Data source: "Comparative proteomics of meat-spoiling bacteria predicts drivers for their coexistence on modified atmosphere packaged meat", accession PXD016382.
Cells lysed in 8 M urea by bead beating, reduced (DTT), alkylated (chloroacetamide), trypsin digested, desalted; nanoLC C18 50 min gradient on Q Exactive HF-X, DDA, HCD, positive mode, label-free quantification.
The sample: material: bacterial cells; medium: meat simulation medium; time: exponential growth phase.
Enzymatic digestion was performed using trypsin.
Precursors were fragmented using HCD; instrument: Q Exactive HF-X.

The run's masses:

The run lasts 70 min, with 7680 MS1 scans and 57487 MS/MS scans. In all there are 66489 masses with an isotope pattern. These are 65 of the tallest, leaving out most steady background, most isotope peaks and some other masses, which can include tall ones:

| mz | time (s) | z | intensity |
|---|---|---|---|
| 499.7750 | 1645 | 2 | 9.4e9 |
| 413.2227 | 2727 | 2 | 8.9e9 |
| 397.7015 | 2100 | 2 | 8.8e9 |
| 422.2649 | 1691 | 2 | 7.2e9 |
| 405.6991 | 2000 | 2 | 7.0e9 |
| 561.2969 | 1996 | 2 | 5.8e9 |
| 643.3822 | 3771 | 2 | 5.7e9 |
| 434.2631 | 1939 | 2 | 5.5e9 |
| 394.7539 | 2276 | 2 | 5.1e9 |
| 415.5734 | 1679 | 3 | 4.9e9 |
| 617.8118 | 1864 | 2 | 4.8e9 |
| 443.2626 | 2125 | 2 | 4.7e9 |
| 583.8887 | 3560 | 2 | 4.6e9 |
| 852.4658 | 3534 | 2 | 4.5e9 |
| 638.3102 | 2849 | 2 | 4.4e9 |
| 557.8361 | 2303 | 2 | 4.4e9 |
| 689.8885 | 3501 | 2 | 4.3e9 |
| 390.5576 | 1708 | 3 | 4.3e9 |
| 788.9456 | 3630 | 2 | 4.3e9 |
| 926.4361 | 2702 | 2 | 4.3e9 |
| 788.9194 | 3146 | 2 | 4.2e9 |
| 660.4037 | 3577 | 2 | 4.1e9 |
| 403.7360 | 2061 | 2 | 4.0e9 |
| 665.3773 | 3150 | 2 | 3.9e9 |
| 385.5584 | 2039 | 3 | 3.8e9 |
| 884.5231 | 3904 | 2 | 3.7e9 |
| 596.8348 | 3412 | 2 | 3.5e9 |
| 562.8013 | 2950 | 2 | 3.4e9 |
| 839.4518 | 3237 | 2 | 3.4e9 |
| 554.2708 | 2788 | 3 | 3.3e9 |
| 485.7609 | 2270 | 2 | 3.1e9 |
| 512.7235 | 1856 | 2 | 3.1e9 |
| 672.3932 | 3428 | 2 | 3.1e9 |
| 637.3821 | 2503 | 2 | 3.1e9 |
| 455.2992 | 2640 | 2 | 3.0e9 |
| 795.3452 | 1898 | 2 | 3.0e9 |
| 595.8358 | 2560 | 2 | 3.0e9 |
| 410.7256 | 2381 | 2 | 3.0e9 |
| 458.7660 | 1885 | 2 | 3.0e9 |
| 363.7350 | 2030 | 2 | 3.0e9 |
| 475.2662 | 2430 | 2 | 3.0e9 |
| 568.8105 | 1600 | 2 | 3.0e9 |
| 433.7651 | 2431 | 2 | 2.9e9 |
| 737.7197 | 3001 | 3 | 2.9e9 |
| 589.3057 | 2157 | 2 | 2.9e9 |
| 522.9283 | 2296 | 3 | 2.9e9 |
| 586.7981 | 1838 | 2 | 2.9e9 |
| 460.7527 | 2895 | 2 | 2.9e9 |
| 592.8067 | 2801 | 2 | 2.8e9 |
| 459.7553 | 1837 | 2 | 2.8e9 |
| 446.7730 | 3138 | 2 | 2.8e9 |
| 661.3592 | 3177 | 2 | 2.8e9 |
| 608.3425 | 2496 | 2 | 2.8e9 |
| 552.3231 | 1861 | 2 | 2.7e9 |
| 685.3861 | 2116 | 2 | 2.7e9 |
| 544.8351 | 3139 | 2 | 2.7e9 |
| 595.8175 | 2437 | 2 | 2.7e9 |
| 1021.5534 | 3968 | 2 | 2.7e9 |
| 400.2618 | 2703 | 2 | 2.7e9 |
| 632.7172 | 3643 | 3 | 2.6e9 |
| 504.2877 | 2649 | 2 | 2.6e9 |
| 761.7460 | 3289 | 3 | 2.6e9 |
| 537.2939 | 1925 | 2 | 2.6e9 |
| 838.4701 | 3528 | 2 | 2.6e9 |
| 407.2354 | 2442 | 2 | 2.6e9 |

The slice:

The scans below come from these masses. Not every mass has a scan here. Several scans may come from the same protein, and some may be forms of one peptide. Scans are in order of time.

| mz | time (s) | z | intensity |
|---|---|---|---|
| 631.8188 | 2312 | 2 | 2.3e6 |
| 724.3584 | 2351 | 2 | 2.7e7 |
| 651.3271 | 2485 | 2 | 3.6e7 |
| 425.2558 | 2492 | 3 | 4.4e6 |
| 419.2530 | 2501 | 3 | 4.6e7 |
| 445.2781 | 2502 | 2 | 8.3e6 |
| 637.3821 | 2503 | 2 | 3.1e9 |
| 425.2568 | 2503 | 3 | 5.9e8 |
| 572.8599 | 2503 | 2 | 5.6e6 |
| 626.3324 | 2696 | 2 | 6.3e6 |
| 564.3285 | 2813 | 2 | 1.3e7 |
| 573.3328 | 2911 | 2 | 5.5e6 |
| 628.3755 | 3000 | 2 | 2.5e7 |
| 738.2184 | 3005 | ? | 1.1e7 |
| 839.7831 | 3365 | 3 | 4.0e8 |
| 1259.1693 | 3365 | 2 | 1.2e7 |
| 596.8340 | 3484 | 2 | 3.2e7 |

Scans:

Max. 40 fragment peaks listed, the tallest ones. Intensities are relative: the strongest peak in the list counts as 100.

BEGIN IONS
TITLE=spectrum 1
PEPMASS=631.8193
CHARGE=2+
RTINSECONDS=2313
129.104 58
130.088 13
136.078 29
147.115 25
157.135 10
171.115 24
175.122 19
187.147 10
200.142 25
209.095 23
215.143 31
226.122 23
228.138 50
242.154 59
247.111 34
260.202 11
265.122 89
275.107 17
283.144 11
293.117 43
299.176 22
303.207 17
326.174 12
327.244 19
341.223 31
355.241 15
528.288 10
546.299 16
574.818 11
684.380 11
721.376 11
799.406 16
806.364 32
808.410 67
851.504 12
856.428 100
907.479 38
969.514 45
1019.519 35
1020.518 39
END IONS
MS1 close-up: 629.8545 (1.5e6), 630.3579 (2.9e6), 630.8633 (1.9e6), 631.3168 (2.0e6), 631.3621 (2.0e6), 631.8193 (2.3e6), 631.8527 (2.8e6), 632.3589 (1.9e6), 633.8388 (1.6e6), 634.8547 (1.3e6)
Proposed peptide: EITISAEGADEK
Confidence: 40%
From: Phosphocarrier protein HPr (ptsH, A0A1D2KKG1), if the peptide is right
Identified fragments: y1-NH3 at 130.088, y1 at 147.115, a2 at 215.143, b3-H2O at 326.174, y8 at 806.364

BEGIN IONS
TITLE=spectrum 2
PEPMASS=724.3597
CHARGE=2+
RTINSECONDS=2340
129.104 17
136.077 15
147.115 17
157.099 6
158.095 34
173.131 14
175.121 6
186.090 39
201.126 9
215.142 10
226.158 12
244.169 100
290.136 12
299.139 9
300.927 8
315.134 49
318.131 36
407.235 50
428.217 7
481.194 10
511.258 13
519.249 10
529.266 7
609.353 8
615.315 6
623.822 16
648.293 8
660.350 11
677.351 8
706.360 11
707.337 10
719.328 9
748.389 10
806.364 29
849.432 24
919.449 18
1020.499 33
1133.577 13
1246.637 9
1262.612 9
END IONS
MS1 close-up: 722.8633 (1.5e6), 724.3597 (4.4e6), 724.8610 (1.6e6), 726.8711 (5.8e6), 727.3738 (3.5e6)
Proposed peptide: [Carbamidomethyl]-GAEITISAEGADEK
Confidence: 70%
From: Phosphocarrier protein HPr (ptsH, A0A1D2KKG1), if the peptide is right
Identified fragments: y1-H2O at 129.104, y1 at 147.115, a2 at 158.095, int. IS-CO at 173.131, b2 at 186.090, int. IS at 201.126, int. IT at 215.142, b3 at 315.134, b4 at 428.217, b5-H2O at 511.258, y5 at 519.249, b5 at 529.266, y6 at 648.293, y7 at 719.328, y8 at 806.364, y9 at 919.449, y10 at 1020.499, y11 at 1133.577

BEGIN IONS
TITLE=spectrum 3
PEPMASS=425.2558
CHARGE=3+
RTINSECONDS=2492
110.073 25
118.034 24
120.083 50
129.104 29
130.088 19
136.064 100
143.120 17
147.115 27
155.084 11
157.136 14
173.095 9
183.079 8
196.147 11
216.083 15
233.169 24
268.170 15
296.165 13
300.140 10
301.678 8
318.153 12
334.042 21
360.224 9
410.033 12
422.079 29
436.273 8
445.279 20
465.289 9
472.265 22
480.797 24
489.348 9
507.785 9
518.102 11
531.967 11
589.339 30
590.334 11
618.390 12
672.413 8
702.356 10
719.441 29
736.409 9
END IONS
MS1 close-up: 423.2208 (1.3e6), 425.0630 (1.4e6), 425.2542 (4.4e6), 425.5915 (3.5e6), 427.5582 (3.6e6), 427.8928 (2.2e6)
Proposed peptide: EAIAGLTETLKK
Confidence: 99%
From: Phosphocarrier protein HPr (ptsH, A0A1D2KKG1)
Identified fragments: y1-H2O at 129.104, y1-NH3 at 130.088, y1 at 147.115, a2 at 173.095, b2-H2O at 183.079, b3-H2O at 296.165, y6 2+ at 360.224, y8-H2O 2+ at 436.273, y8 2+ at 445.279, y9 2+ at 480.797, y4 at 489.348, y5 at 618.390, y6 at 719.441

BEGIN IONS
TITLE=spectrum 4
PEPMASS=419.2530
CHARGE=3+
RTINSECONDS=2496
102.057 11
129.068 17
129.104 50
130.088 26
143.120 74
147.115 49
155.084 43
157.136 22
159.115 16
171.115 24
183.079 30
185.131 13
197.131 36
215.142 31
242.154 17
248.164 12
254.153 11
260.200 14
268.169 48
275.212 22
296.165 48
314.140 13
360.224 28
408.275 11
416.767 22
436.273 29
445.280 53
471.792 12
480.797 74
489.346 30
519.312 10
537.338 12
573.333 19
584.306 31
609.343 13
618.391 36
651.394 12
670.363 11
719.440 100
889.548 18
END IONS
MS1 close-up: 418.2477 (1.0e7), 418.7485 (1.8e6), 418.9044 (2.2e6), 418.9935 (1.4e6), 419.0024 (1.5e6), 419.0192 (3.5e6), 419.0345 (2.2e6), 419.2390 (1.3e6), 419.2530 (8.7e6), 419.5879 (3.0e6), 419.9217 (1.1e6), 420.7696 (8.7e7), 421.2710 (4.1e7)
Against scan 3, this peptide measures about 18.01 Da lighter. Recurring here: scan 3's y1, y4, y5, y6, y6 2+, y8 2+ and y9 2+.
Proposed peptide: [Glu->pyro-Glu]-EAIAGLTETLKK
Confidence: 75%
From: Phosphocarrier protein HPr (ptsH, A0A1D2KKG1), if the peptide is right
Identified fragments: immonium E at 102.057, int. AG at 129.068, y1-H2O at 129.104, y1-NH3 at 130.088, int. GL-CO at 143.120, y1 at 147.115, a2 at 155.084, int. AI-CO at 157.136, int. GL at 171.115, b2 at 183.079, int. AI at 185.131, int. LT-H2O at 197.131, int. LT at 215.142, int. IAG at 242.154, a3 at 268.169, y2 at 275.212, b3 at 296.165, y6 2+ at 360.224, y7 2+ at 416.767, y8-H2O 2+ at 436.273, y8 2+ at 445.280, y9-H2O 2+ at 471.792, y9 2+ at 480.797, y4 at 489.346, y10 2+ at 537.338, y5 at 618.391, y6 at 719.440, y8 at 889.548

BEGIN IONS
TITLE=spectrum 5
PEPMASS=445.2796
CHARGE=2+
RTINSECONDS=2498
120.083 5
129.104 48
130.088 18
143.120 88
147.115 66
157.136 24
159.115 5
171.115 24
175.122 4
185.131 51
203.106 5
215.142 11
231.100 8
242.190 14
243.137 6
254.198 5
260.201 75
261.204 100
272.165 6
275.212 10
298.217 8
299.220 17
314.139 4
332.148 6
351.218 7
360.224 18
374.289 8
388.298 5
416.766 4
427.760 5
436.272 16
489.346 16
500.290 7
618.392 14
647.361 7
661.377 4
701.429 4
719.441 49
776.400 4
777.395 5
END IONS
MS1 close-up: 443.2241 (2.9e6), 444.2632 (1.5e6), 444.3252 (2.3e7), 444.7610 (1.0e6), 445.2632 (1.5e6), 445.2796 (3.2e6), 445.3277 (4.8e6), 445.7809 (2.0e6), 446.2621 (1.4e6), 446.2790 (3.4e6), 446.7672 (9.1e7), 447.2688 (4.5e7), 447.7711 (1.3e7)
Compared with scan 3, this peptide measures about 384.20 Da lighter. Shared peaks include that scan's y1, y4, y5, y6 and y6 2+.
Proposed peptide: GLTETLKK
Confidence: 99%
From: Phosphocarrier protein HPr (ptsH, A0A1D2KKG1)
Identified fragments: y1-H2O at 129.104, y1-NH3 at 130.088, a2 at 143.120, y1 at 147.115, b2 at 171.115, int. TE-CO at 203.106, int. LT at 215.142, int. TE at 231.100, int. LK at 242.190, b3 at 272.165, y2 at 275.212, int. TET-H2O at 314.139, int. TET at 332.148, y6-H2O 2+ at 351.218, y6 2+ at 360.224, y3 at 388.298, y7 2+ at 416.766, parent-H2O 2+ at 436.272, y4 at 489.346, y5 at 618.392, y6-H2O at 701.429, y6 at 719.441

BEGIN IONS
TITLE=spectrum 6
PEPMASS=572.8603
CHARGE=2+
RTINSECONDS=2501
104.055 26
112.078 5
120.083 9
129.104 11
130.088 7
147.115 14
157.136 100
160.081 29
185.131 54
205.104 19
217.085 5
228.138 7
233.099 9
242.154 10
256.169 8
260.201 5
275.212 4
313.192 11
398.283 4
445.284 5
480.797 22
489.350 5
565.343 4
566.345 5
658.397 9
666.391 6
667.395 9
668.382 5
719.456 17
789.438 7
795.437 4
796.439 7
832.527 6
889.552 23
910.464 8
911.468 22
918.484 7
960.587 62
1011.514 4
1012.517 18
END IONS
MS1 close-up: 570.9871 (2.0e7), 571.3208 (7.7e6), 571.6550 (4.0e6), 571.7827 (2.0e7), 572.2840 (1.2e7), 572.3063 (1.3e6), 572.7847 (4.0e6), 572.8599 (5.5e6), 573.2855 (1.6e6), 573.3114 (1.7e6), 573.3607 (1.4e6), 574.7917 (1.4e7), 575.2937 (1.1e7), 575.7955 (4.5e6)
Relative to scan 3, this peptide measures about 129.04 Da lighter. Recurring here: that scan's y1, y4 and y9 2+.
Proposed peptide: AIAGLTETLKK
Confidence: 99%
From: Phosphocarrier protein HPr (ptsH, A0A1D2KKG1)
Identified fragments: y1-H2O at 129.104, y1-NH3 at 130.088, y1 at 147.115, a2 at 157.136, b2 at 185.131, int. IAG at 242.154, b3 at 256.169, y2 at 275.212, b4 at 313.192, y9 2+ at 480.797, y4 at 489.350, y7 at 832.527, y8 at 889.552, y9 at 960.587

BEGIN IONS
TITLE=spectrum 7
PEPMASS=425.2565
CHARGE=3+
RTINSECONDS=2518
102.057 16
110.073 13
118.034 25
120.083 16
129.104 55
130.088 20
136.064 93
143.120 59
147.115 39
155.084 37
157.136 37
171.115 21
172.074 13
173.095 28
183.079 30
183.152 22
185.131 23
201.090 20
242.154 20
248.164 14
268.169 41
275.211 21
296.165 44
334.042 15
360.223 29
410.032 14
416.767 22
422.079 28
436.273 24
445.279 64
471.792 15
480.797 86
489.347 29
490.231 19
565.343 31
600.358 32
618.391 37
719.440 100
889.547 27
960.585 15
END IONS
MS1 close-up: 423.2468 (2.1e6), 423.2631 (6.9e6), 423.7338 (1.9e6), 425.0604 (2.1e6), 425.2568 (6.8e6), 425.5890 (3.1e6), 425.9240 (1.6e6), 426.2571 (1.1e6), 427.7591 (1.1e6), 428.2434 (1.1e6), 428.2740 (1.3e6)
The same precursor as scan 3 and at about the same time. Recurring here: that scan's y1, y4, y5, y6, y6 2+, y8 2+ and y9 2+.
Proposed peptide: EAIAGLTETLKK
Confidence: 99%
From: Phosphocarrier protein HPr (ptsH, A0A1D2KKG1)
Identified fragments: a1 at 102.057, y1-H2O at 129.104, y1-NH3 at 130.088, int. GL-CO at 143.120, y1 at 147.115, int. AI-CO at 157.136, int. GL at 171.115, a2 at 173.095, b2-H2O at 183.079, int. AI at 185.131, b2 at 201.090, int. IAG at 242.154, y2 at 275.211, b3-H2O at 296.165, y6 2+ at 360.223, y7 2+ at 416.767, y8-H2O 2+ at 436.273, y8 2+ at 445.279, y9-H2O 2+ at 471.792, y9 2+ at 480.797, y4 at 489.347, y5 at 618.391, y6 at 719.440, y8 at 889.547, y9 at 960.585

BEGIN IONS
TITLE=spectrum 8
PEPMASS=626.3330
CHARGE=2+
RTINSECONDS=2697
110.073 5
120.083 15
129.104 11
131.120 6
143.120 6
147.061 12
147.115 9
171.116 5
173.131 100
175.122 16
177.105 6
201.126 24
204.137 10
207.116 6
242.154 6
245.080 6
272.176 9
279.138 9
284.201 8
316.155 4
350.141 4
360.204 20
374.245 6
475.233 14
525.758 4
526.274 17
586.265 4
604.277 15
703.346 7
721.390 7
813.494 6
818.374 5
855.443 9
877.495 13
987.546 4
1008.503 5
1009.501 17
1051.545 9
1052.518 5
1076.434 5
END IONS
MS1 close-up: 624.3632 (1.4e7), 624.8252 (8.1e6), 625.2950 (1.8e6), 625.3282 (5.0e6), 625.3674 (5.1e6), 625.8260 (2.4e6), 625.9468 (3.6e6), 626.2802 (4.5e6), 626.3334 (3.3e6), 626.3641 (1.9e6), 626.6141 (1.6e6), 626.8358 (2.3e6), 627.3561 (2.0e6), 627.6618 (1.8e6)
Proposed peptide: none found

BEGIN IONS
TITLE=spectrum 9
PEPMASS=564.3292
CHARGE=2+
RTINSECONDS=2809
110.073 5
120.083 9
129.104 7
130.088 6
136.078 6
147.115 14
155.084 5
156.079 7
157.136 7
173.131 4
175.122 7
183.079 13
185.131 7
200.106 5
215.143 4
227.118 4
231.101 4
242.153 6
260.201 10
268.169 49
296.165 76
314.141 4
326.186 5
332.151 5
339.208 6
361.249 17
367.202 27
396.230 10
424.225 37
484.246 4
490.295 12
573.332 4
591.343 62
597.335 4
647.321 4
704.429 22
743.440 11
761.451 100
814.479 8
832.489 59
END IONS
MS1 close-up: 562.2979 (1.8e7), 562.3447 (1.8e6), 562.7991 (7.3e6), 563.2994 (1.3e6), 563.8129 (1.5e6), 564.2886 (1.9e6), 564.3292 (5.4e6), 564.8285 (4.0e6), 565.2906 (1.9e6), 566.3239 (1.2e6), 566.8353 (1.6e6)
Proposed peptide: [Glu->pyro-Glu]-EAIAGLTETLK
Confidence: 75%
From: Phosphocarrier protein HPr (ptsH, A0A1D2KKG1), if the peptide is right
Identified fragments: y1-H2O at 129.104, y1-NH3 at 130.088, y1 at 147.115, a2 at 155.084, int. AI-CO at 157.136, b2 at 183.079, int. AI at 185.131, int. LT at 215.143, int. TE at 231.101, int. IAG at 242.153, y2 at 260.201, a3 at 268.169, b3 at 296.165, int. TET-H2O at 314.141, int. TET at 332.151, a4 at 339.208, y3 at 361.249, b4 at 367.202, a5 at 396.230, b5 at 424.225, y4 at 490.295, y5-H2O at 573.332, y5 at 591.343, y6 at 704.429, y7-H2O at 743.440, y7 at 761.451, y8-H2O at 814.479, y8 at 832.489

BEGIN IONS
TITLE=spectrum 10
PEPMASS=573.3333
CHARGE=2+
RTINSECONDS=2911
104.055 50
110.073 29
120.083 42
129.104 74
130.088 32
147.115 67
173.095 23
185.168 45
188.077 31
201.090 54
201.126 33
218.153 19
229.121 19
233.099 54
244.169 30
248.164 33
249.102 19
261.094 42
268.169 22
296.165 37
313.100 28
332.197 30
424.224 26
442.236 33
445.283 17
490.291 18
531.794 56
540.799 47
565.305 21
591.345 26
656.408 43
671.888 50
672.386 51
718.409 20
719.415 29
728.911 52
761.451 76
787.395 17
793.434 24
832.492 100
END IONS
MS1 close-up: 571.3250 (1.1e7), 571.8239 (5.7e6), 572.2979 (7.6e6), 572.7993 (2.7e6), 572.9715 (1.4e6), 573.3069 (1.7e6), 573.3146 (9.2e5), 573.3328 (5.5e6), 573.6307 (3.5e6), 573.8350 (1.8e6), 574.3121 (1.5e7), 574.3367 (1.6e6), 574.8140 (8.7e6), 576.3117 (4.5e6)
Relative to scan 3, this peptide measures about 128.09 Da lighter. Recurring here: that scan's y1. Shifted by that mass: scan 3's y5 to 490.291 (y4 here), y6 to 591.345 (y5 here).
Proposed peptide: EAIAGLTETLK
Confidence: 99%
From: Phosphocarrier protein HPr (ptsH, A0A1D2KKG1)
Identified fragments: y1-H2O at 129.104, y1-NH3 at 130.088, y1 at 147.115, a2 at 173.095, b2 at 201.090, b3-H2O at 296.165, b5-H2O at 424.224, b5 at 442.236, y4 at 490.291, y5 at 591.345, y7 at 761.451, y8 at 832.492

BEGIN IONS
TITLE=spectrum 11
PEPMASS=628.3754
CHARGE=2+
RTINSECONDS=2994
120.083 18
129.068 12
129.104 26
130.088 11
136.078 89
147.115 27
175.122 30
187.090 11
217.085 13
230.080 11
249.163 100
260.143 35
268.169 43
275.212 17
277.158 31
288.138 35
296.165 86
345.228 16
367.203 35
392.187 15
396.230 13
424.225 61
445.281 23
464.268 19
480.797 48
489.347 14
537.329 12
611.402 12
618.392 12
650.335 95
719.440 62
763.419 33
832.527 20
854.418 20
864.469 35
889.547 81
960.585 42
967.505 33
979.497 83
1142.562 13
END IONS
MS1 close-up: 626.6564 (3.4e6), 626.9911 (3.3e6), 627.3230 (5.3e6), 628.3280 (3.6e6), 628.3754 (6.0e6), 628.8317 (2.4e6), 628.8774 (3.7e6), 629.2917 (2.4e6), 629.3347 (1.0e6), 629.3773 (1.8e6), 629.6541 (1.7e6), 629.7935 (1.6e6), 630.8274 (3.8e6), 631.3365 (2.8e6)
Compared with scan 3, this peptide measures about 18.01 Da lighter. The peaks in common include scan 3's y1, y4, y5, y6, y8 2+ and y9 2+.
Proposed peptide: [Glu->pyro-Glu]-EAIAGLTETLKK
Confidence: 75%
From: Phosphocarrier protein HPr (ptsH, A0A1D2KKG1), if the peptide is right
Identified fragments: int. AG at 129.068, y1-H2O at 129.104, y1-NH3 at 130.088, y1 at 147.115, a3 at 268.169, y2 at 275.212, b3 at 296.165, b4 at 367.203, a5 at 396.230, b5 at 424.225, y8 2+ at 445.281, y9 2+ at 480.797, y4 at 489.347, y5 at 618.392, y6 at 719.440, y7 at 832.527, y8 at 889.547, y9 at 960.585

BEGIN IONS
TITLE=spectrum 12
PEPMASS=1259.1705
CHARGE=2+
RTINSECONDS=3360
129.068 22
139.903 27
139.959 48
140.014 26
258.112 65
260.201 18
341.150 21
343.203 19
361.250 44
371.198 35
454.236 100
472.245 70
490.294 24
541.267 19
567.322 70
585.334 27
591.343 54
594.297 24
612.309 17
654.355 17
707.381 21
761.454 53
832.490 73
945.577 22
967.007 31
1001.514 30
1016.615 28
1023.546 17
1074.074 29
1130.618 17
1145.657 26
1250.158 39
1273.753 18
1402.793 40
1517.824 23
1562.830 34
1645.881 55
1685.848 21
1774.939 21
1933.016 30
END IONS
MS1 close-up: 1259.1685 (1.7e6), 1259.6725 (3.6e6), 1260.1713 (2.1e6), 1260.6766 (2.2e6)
Relative to scan 10, the neutral mass is about 1371.67 Da heavier. Shared peaks include scan 10's y4, y5, y7 and y8.
Proposed peptide: GAEITISAEGADEKEAIAGLTETLK
Confidence: 99%
From: Phosphocarrier protein HPr (ptsH, A0A1D2KKG1)
Identified fragments: b2 at 129.068, b3 at 258.112, y2 at 260.201, a4 at 343.203, y3 at 361.250, b4 at 371.198, b5-H2O at 454.236, b5 at 472.245, y4 at 490.294, b6-H2O at 567.322, b6 at 585.334, y5 at 591.343, b7-H2O at 654.355, y7 at 761.454, y8 at 832.490, y9 at 945.577, y19 2+ at 967.007, y10 at 1016.615, y20 2+ at 1023.546, y21 2+ at 1074.074, y22 2+ at 1130.618, y11 at 1145.657, parent-H2O 2+ at 1250.158, y12 at 1273.753, y13 at 1402.793, y14 at 1517.824, y16 at 1645.881, b17 at 1685.848, y17 at 1774.939, y19 at 1933.016

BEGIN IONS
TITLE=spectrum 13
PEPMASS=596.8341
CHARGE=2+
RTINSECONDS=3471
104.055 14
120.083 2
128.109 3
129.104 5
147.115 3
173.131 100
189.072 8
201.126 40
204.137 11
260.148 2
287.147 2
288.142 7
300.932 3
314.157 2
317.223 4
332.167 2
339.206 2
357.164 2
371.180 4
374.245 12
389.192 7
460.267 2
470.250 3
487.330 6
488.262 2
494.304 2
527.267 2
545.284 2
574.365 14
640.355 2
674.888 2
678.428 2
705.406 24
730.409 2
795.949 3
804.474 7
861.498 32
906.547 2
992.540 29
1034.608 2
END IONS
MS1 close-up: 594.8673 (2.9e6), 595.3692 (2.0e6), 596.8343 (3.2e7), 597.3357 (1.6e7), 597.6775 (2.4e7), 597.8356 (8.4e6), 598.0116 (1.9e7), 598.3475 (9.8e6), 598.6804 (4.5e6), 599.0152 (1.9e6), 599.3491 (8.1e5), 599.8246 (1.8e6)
Proposed peptide: SIMGVMSLGIGK
Confidence: 99%
From: Phosphocarrier protein HPr (ptsH, A0A1D2KKG1)
Identified fragments: immonium M at 104.055, y1-H2O at 129.104, y1 at 147.115, a2 at 173.131, int. MG at 189.072, b2 at 201.126, y2 at 204.137, int. MGV at 288.142, b3-H2O at 314.157, y3 at 317.223, b3 at 332.167, b4-H2O at 371.180, y4 at 374.245, b4 at 389.192, a5 at 460.267, b5-H2O at 470.250, y5 at 487.330, b5 at 488.262, y6 at 574.365, y7 at 705.406, y8 at 804.474, y9 at 861.498, y10 at 992.540
Likely also present: SLLEADKQDLALSFLK, 3+, precursor 597.68. Ions: y4 at 494.304, y6 at 678.428, y8 at 906.547, y9 at 1034.608

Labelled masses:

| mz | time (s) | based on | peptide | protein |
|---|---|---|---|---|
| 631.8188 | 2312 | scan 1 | EITISAEGADEK (only a guess) | ptsH, if the peptide is right |
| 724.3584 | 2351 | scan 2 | [Carbamidomethyl]-GAEITISAEGADEK (uncertain) | ptsH, if the peptide is right |
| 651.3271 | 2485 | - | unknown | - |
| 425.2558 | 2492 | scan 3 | EAIAGLTETLKK | ptsH |
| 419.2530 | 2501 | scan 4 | [Glu->pyro-Glu]-EAIAGLTETLKK (uncertain) | ptsH, if the peptide is right |
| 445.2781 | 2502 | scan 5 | GLTETLKK | ptsH |
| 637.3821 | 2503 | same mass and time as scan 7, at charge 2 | EAIAGLTETLKK | ptsH |
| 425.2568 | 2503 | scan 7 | EAIAGLTETLKK | ptsH |
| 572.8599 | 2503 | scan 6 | AIAGLTETLKK | ptsH |
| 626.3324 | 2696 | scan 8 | unknown | - |
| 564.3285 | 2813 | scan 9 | [Glu->pyro-Glu]-EAIAGLTETLK (uncertain) | ptsH, if the peptide is right |
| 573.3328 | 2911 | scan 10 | EAIAGLTETLK | ptsH |
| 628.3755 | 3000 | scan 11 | [Glu->pyro-Glu]-EAIAGLTETLKK (uncertain) | ptsH, if the peptide is right |
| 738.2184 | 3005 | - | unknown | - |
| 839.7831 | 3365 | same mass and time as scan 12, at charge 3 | GAEITISAEGADEKEAIAGLTETLK | ptsH |
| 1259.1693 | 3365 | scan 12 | GAEITISAEGADEKEAIAGLTETLK | ptsH |
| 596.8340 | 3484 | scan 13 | SIMGVMSLGIGK | ptsH |

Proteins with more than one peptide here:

- Scans 3, 5, 6, 7, 10, 12 and 13: 6 peptides of Phosphocarrier protein HPr (ptsH, A0A1D2KKG1). These scans cover residues 46-83 of its 88 residues. Scans 1, 2, 4, 9 and 11 may belong here too.